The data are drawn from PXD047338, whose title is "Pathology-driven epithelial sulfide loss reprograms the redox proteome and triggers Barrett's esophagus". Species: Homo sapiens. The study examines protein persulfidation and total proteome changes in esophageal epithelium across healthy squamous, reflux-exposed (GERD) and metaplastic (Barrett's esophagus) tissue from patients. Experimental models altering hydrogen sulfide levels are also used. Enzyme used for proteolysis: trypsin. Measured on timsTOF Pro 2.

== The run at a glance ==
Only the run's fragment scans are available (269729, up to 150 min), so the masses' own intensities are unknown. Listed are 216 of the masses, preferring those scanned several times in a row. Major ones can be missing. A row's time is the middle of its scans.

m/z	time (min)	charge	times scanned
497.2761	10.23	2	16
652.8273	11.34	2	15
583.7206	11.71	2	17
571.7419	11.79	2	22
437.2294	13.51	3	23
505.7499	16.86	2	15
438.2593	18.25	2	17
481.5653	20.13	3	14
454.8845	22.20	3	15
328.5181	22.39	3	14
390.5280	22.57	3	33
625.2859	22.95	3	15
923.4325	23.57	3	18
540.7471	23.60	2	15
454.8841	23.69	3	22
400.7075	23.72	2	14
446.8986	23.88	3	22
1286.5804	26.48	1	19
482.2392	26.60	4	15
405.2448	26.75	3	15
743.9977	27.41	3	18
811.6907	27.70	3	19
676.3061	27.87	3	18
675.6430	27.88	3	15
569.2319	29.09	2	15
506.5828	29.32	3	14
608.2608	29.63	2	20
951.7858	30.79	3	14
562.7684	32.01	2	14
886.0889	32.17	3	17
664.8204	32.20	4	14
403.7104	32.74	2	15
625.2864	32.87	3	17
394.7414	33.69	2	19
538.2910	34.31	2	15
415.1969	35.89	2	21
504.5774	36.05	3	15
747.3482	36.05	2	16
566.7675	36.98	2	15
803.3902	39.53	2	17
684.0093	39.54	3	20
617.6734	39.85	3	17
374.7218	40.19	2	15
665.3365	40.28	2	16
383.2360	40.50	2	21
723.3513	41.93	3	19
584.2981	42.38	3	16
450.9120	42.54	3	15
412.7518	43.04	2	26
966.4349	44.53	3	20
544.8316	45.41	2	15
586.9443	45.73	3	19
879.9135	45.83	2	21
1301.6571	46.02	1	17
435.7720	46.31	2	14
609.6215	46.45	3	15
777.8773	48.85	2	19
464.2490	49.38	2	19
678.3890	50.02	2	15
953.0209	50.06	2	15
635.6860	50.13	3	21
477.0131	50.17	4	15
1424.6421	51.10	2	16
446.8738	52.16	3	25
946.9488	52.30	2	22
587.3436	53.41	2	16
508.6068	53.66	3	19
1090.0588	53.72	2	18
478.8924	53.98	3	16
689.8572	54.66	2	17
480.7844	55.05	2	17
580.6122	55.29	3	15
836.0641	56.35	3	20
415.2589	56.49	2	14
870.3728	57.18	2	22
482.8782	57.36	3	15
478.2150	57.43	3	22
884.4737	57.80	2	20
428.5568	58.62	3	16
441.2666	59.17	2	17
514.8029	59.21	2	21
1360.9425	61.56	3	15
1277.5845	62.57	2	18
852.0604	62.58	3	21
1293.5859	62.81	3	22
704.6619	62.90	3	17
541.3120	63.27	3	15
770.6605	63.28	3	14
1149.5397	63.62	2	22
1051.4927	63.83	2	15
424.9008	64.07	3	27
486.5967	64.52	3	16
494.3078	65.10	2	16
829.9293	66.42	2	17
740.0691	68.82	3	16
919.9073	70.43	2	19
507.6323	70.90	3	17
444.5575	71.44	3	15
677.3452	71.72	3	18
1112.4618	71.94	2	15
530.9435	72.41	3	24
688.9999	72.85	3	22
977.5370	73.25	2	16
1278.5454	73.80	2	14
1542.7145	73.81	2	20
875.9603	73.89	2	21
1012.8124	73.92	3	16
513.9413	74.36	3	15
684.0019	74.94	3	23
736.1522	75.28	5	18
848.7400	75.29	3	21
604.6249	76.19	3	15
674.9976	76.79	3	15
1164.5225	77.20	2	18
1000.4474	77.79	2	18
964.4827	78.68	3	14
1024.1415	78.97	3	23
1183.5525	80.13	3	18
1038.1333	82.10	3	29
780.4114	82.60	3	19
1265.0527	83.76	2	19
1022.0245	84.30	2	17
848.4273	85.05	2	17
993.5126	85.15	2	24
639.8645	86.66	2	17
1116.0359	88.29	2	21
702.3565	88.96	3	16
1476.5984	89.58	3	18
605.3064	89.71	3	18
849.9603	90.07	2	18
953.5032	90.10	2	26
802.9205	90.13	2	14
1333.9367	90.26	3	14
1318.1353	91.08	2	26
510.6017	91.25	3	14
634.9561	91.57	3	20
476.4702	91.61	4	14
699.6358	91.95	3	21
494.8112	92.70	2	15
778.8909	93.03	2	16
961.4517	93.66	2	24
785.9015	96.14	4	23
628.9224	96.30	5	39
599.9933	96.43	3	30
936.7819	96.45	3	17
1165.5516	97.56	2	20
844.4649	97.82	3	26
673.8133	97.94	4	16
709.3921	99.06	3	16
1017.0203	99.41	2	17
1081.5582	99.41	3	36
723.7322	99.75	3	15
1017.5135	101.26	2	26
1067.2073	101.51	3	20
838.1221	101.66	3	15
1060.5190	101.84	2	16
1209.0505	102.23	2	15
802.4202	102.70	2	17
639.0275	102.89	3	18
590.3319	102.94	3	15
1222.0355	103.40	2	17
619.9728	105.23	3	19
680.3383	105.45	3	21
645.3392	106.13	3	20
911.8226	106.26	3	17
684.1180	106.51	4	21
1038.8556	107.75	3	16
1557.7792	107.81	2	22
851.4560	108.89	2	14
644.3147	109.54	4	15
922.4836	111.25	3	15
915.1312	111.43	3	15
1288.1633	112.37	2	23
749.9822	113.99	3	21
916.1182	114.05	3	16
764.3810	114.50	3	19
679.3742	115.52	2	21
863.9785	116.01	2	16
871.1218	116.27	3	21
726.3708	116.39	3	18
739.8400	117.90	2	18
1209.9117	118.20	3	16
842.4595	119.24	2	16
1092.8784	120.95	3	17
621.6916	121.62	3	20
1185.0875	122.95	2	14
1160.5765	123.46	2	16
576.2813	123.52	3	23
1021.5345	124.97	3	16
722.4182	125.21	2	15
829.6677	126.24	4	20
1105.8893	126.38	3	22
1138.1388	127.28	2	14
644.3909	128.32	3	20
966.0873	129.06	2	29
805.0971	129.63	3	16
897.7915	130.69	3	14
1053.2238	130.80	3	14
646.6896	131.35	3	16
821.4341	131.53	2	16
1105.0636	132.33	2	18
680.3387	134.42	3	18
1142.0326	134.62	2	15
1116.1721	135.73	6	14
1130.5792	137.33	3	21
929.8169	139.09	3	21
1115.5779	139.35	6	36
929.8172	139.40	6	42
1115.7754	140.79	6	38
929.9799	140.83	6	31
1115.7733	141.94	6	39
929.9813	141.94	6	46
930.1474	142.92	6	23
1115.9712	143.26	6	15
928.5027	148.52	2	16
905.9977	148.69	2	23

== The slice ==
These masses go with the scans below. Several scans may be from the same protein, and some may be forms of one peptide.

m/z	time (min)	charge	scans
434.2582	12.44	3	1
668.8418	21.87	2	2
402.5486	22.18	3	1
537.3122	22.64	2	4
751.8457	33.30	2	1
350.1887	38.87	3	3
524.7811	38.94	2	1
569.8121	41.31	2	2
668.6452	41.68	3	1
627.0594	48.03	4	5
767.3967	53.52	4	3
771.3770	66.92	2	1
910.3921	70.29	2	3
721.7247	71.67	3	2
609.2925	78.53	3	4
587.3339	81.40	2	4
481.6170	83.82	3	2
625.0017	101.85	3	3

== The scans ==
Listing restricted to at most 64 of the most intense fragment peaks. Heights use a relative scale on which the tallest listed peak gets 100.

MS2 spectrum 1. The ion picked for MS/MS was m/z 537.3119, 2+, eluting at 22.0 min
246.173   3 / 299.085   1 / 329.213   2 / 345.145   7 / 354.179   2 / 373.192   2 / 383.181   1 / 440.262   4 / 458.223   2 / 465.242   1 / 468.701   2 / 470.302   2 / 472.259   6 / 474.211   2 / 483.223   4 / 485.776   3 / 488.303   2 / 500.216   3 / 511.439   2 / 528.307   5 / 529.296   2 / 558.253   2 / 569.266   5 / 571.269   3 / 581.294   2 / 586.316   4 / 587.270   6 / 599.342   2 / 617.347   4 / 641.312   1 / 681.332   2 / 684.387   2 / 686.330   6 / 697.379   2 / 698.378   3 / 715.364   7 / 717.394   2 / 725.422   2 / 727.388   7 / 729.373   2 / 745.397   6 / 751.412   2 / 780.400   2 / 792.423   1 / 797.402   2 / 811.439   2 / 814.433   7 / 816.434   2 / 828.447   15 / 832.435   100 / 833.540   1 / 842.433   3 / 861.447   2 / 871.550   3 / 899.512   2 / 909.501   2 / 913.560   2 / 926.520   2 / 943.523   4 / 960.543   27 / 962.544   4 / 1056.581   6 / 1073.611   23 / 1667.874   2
Call: IKSQELEVK 0.98
Assignments:
m/z 329.213: b3
m/z 458.223: int. SQEL
m/z 470.302: y4-H2O
m/z 472.259: y8-NH3²⁺
m/z 488.303: y4
m/z 528.307: precursor-H2O²⁺
m/z 586.316: b5
m/z 599.342: y5-H2O
m/z 617.347: y5
m/z 727.388: y6-H2O
m/z 745.397: y6
m/z 814.433: y7-H2O
m/z 828.447: b7
m/z 832.435: y7
m/z 909.501: b8-H2O
m/z 943.523: y8-NH3
m/z 960.543: y8
m/z 1073.611: precursor

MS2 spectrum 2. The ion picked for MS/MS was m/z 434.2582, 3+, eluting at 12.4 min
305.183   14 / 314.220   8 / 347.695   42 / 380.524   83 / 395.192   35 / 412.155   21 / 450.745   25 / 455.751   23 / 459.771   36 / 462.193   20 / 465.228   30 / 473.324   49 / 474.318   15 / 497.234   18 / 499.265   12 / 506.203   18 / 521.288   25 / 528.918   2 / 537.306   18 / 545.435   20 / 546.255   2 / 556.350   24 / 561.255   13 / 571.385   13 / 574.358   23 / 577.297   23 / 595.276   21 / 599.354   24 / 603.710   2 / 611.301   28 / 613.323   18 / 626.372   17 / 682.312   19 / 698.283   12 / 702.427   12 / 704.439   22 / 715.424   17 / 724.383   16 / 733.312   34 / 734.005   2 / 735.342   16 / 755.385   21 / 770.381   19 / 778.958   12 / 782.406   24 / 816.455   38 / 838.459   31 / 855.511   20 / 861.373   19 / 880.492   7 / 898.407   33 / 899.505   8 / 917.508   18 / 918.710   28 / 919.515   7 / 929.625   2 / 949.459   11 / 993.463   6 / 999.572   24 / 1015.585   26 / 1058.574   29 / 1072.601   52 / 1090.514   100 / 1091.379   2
Call: VKGVTNQTGLKR 0.99
Assignments:
m/z 450.745: y8-NH3²⁺
m/z 473.324: y4
m/z 537.306: y10²⁺
m/z 556.350: y5-H2O
m/z 574.358: y5
m/z 599.354: b6
m/z 702.427: y6
m/z 816.455: y7
m/z 899.505: y8-H2O
m/z 917.508: y8
m/z 999.572: y9-NH3

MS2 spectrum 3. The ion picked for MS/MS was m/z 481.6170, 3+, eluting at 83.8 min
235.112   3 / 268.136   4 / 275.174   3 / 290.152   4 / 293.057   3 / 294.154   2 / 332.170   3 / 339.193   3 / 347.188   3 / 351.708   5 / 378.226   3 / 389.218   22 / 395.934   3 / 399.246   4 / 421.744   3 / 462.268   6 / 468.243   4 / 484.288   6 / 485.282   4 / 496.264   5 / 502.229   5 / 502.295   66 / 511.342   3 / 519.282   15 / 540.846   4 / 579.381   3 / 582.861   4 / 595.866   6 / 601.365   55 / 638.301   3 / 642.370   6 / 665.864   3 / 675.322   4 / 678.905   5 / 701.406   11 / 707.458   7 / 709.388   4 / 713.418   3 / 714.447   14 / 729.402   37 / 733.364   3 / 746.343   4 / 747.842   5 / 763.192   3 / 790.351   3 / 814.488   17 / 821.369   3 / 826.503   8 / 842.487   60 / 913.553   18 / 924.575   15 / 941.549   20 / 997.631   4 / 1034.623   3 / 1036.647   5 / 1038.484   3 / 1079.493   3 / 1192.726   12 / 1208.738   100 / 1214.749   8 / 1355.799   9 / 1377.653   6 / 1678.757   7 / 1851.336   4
Call: SFQRPLLVLVDR 0.99
Assignments:
m/z 389.218: y3
m/z 421.744: b7²⁺
m/z 462.268: b8-H2O²⁺
m/z 484.288: y4-H2O
m/z 502.229: b4-NH3
m/z 502.295: y4
m/z 540.846: y9²⁺
m/z 595.866: y10-H2O²⁺
m/z 601.365: y5
m/z 701.406: a6
m/z 714.447: y6
m/z 729.402: b6
m/z 814.488: a7
m/z 842.487: b7
m/z 913.553: a8
m/z 924.575: y8
m/z 941.549: b8
m/z 1208.738: y10
m/z 1355.799: y11

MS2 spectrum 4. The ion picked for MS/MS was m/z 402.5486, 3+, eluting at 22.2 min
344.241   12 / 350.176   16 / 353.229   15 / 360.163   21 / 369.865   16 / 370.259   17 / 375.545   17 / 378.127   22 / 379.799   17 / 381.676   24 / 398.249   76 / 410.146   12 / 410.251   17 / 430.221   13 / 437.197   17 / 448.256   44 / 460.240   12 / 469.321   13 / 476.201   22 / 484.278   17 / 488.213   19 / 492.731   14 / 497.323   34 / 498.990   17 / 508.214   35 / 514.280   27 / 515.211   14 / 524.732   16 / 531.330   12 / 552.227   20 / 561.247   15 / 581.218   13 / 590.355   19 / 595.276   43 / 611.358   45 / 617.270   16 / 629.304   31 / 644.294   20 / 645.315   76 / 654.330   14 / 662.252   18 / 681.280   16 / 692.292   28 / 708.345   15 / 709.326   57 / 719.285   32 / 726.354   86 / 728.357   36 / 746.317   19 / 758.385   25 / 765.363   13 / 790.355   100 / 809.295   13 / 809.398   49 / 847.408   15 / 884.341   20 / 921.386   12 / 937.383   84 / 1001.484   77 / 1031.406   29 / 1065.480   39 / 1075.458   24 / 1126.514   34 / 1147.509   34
Call: RGLAVNM(+15.99)VDSK 0.90
Assignments:
m/z 398.249: b4
m/z 469.321: a5
m/z 497.323: b5
m/z 595.276: y5
m/z 611.358: b6
m/z 645.315: y6-CH4SO
m/z 692.292: y6-NH3
m/z 709.326: y6
m/z 758.385: b7

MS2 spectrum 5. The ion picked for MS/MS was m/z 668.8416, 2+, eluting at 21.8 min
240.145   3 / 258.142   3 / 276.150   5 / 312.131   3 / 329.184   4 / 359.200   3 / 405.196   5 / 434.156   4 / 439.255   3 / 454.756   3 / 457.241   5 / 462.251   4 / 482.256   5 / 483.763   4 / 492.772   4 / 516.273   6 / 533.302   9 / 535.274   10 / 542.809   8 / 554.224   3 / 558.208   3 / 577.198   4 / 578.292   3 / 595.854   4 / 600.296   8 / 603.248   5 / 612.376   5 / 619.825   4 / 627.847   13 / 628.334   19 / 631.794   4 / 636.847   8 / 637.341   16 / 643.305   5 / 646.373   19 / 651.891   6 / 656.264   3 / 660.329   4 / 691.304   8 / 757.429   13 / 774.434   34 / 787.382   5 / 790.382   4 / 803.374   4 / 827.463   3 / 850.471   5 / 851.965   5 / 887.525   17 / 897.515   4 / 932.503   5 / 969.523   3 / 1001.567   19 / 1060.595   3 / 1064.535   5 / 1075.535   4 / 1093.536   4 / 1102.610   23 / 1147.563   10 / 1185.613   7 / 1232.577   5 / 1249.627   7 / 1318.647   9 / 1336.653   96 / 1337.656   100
Call: SM(+15.99)TNLQIKEEK 0.99
Assignments:
m/z 258.142: y2-H2O
m/z 276.150: y2
m/z 329.184: int. TNL
m/z 405.196: y3
m/z 457.241: int. TNLQ
m/z 492.772: y8-NH3²⁺
m/z 516.273: y4-NH3
m/z 533.302: y4
m/z 542.809: y9-H2O²⁺
m/z 646.373: y5
m/z 660.329: precursor-NH3²⁺
m/z 691.304: b6
m/z 774.434: y6
m/z 887.525: y7
m/z 932.503: b8
m/z 1001.567: y8
m/z 1102.610: y9
m/z 1249.627: y10

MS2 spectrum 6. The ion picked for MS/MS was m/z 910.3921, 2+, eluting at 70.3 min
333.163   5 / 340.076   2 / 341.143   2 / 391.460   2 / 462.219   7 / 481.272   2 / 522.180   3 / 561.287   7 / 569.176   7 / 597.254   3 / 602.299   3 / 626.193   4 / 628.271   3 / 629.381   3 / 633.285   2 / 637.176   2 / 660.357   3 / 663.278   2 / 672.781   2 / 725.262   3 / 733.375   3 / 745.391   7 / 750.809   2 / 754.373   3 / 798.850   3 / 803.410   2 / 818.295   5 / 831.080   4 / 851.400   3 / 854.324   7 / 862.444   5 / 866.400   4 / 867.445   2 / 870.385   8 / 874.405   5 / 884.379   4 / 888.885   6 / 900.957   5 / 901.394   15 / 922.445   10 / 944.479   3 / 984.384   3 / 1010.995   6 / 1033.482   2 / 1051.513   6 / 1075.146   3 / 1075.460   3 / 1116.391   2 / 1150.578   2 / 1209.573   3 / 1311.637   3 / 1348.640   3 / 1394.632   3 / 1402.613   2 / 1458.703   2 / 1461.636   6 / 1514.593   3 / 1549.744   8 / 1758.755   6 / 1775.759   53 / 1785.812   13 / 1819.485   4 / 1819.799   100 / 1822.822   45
Call: SVGDGETVEFDVVEGEK and an aluminium ion in place of three protons (+23.958 Da), position not fixed by the fragments 0.40; alternatively another sequence or form 0.60
Assignments:
m/z 341.143: b4-H2O
m/z 462.219: y4
m/z 561.287: y5
m/z 569.176: b6
m/z 660.357: y6
m/z 901.394: precursor-H2O²⁺
m/z 922.445: y8
m/z 1033.482: y9-H2O
m/z 1051.513: y9
m/z 1150.578: y10
m/z 1461.636: y13

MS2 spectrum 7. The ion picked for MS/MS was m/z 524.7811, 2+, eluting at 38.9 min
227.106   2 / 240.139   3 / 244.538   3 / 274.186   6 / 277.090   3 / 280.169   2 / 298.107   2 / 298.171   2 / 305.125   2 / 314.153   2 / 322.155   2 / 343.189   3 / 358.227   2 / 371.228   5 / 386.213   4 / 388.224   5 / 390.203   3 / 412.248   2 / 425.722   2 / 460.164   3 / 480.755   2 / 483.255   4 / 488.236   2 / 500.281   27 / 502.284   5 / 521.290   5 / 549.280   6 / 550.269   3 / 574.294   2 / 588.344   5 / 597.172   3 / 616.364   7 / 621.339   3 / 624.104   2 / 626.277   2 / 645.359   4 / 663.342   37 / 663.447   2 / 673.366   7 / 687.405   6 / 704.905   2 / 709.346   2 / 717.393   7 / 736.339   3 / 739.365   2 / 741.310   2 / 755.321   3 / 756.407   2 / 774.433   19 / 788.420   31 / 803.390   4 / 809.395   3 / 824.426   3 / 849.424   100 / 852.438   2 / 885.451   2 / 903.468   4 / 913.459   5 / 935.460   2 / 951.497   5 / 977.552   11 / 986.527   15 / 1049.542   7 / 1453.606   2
Call: AKWYPEVR 0.99
Assignments:
m/z 274.186: y2
m/z 386.213: b3
m/z 483.255: y4-NH3
m/z 500.281: y4
m/z 549.280: b4
m/z 663.342: y5
m/z 849.424: y6
Further peaks fit a co-eluting peptide: M(+15.99)ESALDQLK/2 at m/z 525.76, with y5 616.364, y6 687.405, y7 774.433, y8 903.468

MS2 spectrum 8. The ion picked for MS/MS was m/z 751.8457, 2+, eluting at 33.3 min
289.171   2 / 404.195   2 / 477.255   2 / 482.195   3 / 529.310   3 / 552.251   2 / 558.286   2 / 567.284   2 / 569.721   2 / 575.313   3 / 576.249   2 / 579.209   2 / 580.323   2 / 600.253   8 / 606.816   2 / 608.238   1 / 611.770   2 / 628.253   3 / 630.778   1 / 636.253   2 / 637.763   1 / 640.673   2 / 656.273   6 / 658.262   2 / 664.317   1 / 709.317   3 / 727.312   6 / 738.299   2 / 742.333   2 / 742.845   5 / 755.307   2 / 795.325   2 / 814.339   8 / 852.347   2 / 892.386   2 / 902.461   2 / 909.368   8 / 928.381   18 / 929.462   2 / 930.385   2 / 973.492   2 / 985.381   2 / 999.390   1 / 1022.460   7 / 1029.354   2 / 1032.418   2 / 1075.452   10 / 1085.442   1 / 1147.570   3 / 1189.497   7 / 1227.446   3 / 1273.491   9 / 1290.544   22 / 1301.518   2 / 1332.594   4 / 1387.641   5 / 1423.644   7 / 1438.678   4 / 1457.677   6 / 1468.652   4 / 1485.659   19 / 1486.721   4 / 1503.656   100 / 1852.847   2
Call: unidentified

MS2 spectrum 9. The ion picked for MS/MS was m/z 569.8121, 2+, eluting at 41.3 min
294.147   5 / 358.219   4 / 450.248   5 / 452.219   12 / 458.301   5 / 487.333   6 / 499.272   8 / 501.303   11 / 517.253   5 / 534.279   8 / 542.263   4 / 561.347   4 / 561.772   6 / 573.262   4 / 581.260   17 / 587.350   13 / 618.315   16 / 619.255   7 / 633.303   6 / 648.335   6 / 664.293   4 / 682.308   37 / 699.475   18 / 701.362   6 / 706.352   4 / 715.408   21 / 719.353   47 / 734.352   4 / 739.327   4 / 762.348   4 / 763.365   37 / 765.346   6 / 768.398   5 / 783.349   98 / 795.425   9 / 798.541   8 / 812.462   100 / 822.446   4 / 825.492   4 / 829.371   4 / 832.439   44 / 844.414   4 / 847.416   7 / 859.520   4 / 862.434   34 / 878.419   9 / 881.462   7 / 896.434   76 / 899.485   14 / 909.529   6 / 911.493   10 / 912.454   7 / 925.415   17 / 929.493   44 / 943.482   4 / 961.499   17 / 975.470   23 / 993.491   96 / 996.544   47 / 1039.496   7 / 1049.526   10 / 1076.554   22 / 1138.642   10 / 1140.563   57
Call: AAPSPQEALVR 0.99
Assignments:
m/z 450.248: y8²⁺
m/z 458.301: y4
m/z 587.350: y5
m/z 664.293: b7-NH3
m/z 715.408: y6
m/z 734.352: b8-H2O
m/z 795.425: y7-NH3
m/z 812.462: y7
m/z 847.416: b9-H2O
m/z 899.485: y8
m/z 996.544: y9

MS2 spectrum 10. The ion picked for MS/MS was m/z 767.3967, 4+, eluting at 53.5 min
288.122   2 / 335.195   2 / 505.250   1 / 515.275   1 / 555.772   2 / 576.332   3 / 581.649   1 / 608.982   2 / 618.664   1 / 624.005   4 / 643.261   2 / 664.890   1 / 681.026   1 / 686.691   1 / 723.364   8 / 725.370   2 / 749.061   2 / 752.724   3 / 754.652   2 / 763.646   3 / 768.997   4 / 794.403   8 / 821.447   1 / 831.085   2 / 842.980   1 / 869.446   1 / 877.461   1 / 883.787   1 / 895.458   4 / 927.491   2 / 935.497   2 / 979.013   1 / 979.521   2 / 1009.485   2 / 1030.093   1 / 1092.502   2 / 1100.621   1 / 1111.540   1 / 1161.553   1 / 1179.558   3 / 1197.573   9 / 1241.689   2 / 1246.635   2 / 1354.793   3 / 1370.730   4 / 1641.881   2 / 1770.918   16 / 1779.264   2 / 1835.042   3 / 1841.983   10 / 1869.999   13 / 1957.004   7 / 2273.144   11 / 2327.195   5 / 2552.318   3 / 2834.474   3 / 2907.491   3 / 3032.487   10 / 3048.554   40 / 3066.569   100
Call: no confident match

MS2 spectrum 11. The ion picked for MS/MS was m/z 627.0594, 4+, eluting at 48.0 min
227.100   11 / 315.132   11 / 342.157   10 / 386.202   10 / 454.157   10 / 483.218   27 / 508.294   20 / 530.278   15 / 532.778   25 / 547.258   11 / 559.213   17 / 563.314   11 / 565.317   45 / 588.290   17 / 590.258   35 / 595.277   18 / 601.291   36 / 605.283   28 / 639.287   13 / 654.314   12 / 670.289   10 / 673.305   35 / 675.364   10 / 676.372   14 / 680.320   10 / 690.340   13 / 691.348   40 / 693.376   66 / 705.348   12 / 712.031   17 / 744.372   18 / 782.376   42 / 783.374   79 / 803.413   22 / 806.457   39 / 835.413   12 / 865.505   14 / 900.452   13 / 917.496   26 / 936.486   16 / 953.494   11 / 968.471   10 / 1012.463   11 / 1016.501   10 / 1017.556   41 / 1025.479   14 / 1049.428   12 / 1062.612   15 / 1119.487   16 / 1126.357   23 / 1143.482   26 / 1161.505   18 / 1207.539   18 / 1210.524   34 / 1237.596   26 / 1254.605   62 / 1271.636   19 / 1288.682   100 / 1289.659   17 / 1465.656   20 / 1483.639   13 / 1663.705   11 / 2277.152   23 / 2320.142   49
Call: NAGEIGEM(+15.99)KDGVPEGAQLQGPVHR 0.90
Assignments:
m/z 483.218: int. PEGAQ
m/z 508.294: y4
m/z 565.317: y5
m/z 693.376: y6
m/z 712.031: y20³⁺
m/z 806.457: y7
m/z 917.496: y8-NH3
m/z 1271.636: y12-NH3
m/z 1288.682: y12
m/z 1483.639: b15-NH3
m/z 2320.142: y22

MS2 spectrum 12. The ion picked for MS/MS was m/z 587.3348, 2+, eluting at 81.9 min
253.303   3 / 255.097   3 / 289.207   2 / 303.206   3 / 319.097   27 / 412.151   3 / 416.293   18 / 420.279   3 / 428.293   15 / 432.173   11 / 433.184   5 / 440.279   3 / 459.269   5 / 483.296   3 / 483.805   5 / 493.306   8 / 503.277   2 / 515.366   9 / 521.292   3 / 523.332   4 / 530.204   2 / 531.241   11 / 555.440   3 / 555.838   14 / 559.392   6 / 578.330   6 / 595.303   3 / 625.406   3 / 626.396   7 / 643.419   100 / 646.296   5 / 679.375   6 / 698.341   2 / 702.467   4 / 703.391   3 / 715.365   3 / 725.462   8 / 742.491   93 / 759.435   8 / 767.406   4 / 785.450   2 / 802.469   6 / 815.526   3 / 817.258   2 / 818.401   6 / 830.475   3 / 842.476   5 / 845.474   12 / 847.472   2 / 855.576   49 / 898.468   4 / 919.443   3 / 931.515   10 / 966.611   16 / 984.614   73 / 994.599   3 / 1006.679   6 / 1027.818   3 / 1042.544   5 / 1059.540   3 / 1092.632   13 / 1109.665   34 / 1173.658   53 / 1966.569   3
Call: (+42.01)-M(+15.99)ELVQVLKR 0.99
Assignments:
m/z 255.097: b2-CH4SO
m/z 319.097: b2
m/z 416.293: y3
m/z 428.293: y7²⁺
m/z 432.173: b3
m/z 483.805: y8-H2O²⁺
m/z 515.366: y4
m/z 531.241: b4
m/z 578.330: precursor-H2O²⁺
m/z 595.303: b5-CH4SO
m/z 626.396: y5-NH3
m/z 643.419: y5
m/z 725.462: y6-NH3
m/z 742.491: y6
m/z 855.576: y7
m/z 966.611: y8-H2O
m/z 984.614: y8
m/z 1173.658: precursor

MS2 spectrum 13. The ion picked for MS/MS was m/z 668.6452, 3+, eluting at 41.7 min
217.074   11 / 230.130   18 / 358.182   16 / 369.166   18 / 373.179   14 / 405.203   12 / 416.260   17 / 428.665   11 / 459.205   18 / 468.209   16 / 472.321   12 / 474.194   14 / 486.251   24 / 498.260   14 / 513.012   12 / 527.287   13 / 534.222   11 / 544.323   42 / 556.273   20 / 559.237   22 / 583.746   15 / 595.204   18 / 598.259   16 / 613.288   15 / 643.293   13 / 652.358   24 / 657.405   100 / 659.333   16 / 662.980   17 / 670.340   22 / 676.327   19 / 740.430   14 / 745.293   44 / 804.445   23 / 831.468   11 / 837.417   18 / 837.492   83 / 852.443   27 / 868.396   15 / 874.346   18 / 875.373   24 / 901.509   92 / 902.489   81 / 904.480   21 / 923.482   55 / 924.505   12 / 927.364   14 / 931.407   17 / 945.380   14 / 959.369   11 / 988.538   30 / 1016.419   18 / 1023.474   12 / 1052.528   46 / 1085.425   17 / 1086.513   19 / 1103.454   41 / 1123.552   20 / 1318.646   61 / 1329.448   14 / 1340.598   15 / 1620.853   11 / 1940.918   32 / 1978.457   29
Call: GKEDEGEEAASPM(+15.99)LQIQR 0.99
Assignments:
m/z 358.182: int. PM(+15.99)L
m/z 416.260: y3
m/z 428.665: b8-H2O²⁺
m/z 486.251: y8-NH3²⁺
m/z 527.287: y4-NH3
m/z 544.323: y4
m/z 559.237: b5
m/z 657.405: y5
m/z 662.980: precursor-NH3³⁺
m/z 745.293: b7
m/z 804.445: y6
m/z 837.492: y7-CH4SO
m/z 874.346: b8
m/z 901.509: y7
m/z 927.364: b9-H2O
m/z 945.380: b9
m/z 988.538: y8
m/z 1016.419: b10
m/z 1085.425: b11-H2O
m/z 1103.454: b11

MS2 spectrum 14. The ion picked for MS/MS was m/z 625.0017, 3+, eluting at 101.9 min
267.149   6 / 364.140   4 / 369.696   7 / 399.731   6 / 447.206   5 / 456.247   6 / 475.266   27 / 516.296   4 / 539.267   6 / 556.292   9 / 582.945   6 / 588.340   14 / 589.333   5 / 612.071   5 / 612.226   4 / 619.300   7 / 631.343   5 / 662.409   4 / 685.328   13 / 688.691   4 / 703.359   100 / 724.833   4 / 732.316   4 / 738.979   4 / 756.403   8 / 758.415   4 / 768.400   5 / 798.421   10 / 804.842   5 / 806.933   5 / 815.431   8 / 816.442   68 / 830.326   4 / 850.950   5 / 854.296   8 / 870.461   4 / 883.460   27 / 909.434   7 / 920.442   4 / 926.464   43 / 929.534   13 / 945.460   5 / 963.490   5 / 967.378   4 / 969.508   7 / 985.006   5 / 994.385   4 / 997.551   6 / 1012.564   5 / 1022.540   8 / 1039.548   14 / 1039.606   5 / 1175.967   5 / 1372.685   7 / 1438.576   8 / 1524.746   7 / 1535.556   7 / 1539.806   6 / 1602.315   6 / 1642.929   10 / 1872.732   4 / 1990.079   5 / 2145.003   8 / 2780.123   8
Call: M(+15.99)LISAVSPEIRNRDQK 0.30; alternatively another sequence or form 0.70
Assignments:
m/z 631.343: b6
m/z 798.421: y6-H2O
m/z 806.933: y14²⁺
m/z 815.431: b8
m/z 816.442: y6
m/z 926.464: b9-H2O
m/z 929.534: y7
m/z 1039.548: b10-H2O

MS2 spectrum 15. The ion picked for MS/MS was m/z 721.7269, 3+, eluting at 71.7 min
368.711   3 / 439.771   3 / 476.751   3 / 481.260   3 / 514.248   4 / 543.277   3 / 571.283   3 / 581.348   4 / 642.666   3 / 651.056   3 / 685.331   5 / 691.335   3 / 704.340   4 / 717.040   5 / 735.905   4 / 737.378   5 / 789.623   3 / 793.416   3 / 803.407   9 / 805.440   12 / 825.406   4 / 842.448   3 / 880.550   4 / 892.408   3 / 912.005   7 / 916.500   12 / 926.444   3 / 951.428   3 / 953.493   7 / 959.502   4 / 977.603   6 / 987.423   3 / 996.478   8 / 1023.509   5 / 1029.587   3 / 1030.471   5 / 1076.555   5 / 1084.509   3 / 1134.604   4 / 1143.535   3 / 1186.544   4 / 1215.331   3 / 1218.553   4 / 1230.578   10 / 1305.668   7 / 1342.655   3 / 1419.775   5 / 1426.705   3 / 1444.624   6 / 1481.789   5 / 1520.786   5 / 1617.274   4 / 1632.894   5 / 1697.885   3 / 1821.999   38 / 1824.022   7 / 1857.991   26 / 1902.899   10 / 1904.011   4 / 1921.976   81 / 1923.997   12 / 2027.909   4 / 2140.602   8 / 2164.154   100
Call: LKPQLLQGVYAM(+15.99)GFNRPSK 0.90
Assignments:
m/z 439.771: b8²⁺
m/z 805.440: y7
m/z 959.502: y9-CH4SO
m/z 977.603: b9
m/z 1023.509: y9
m/z 1186.544: y10
m/z 1342.655: y12
m/z 1904.011: y17-H2O
m/z 1921.976: y17

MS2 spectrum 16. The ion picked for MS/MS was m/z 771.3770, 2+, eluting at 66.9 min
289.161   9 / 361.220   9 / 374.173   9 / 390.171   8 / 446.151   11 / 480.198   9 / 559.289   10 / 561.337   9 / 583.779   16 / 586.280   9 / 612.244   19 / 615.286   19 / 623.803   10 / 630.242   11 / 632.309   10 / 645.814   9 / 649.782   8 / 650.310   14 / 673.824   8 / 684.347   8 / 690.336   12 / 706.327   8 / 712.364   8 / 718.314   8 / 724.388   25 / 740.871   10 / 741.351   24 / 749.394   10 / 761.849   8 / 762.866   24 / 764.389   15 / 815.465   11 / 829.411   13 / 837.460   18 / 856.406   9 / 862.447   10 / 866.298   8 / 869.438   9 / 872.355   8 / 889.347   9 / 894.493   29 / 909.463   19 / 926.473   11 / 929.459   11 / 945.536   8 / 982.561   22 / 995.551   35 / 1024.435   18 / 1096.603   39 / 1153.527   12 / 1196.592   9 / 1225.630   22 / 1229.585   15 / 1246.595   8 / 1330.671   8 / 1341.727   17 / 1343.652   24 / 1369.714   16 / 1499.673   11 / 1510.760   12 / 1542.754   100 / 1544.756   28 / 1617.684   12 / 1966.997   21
Call: DSNETTGLYSLSVR 0.99
Assignments:
m/z 361.220: y3
m/z 446.151: b4
m/z 561.337: y5
m/z 630.242: b6-H2O
m/z 724.388: y6
m/z 762.866: precursor-NH3²⁺
m/z 894.493: y8
m/z 995.551: y9
m/z 1096.603: y10
m/z 1225.630: y11

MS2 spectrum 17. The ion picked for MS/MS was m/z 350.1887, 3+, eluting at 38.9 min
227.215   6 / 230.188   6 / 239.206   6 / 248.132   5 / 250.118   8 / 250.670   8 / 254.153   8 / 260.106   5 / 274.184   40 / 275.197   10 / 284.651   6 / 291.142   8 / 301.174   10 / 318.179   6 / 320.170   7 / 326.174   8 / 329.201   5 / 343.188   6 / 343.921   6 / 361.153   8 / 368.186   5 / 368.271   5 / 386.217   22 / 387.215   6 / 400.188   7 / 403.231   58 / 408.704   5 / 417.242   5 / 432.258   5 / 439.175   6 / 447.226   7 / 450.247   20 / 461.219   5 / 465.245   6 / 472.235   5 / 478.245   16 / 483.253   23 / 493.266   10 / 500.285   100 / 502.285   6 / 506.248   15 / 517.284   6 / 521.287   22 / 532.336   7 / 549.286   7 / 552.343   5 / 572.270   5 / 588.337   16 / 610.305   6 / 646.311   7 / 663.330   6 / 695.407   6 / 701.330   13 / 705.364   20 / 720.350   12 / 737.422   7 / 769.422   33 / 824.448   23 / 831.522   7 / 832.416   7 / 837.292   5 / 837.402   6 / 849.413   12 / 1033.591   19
The same neutral mass as scan 7, at another charge and at about the same time. Shared peaks include that scan's b3, b4, y2, y4 and y6.
Call: AKWYPEVR 0.95
Assignments:
m/z 274.184: y2
m/z 386.217: b3
m/z 403.231: y3
m/z 478.245: int. KWY
m/z 483.253: y4-NH3
m/z 500.285: y4
m/z 521.287: a4
m/z 549.286: b4
m/z 646.311: y5-NH3
m/z 849.413: y6

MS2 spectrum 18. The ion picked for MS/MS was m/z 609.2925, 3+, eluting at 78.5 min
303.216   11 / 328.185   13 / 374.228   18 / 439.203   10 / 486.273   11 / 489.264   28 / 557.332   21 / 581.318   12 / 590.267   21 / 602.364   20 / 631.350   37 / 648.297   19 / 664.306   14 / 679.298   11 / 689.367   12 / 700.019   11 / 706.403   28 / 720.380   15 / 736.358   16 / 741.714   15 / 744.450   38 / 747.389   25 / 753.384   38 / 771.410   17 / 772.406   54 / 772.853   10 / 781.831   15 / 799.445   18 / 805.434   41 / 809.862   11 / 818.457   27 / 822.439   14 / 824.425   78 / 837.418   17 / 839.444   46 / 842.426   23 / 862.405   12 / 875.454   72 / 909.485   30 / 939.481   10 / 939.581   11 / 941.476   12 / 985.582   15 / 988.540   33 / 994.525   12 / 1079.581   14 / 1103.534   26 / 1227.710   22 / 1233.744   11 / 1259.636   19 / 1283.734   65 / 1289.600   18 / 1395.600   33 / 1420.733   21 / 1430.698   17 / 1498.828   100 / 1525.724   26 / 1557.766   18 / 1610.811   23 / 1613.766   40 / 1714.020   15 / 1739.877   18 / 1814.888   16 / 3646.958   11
Call: unidentified

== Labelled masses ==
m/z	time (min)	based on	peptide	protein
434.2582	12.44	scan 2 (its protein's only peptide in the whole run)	VKGVTNQTGLKR	UTP11 (rests on one peptide)
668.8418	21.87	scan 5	SM(+15.99)TNLQIKEEK	DDX19A
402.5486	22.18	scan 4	RGLAVNM(+15.99)VDSK	DDX19A (or a close relative)
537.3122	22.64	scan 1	IKSQELEVK	DYNC1H1
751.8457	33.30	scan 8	unassigned	-
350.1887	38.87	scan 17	AKWYPEVR	RAC1 (or a close relative)
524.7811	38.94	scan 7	AKWYPEVR	RAC1 (or a close relative)
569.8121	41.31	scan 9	AAPSPQEALVR	CHMP4C
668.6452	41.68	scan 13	GKEDEGEEAASPM(+15.99)LQIQR	DYNC1H1
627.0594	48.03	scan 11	NAGEIGEM(+15.99)KDGVPEGAQLQGPVHR	a variant or close relative of YBX3
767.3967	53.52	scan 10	unassigned	-
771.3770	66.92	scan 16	DSNETTGLYSLSVR	DAPP1
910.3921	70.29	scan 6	SVGDGETVEFDVVEGEK, carrying an aluminium ion in place of three protons (+23.958 Da) at an undetermined site (only a guess)	YBX3 (or a close relative), if the peptide is right
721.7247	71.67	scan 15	LKPQLLQGVYAM(+15.99)GFNRPSK	DDX19A (or a close relative)
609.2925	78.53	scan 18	unassigned	-
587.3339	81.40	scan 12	(+42.01)-M(+15.99)ELVQVLKR	NDUFA12
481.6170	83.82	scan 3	SFQRPLLVLVDR	SCFD1
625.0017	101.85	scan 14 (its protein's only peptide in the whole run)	M(+15.99)LISAVSPEIRNRDQK (only a guess)	E2F8, if the peptide is right (rests on one peptide)

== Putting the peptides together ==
- Scans 1 and 13: 2 peptides of Cytoplasmic dynein 1 heavy chain 1 (DYNC1H1, Q14204). These scans cover residues 2400-2417 and 3224-3232 of its 4646 residues.
- Scans 4, 5 and 15: 3 peptides of ATP-dependent RNA helicase DDX19A (DDX19A, Q9NUU7). These scans cover residues 19-29, 98-116 and 435-445 of its 478 residues. 2 of the peptides could also come from a close relative.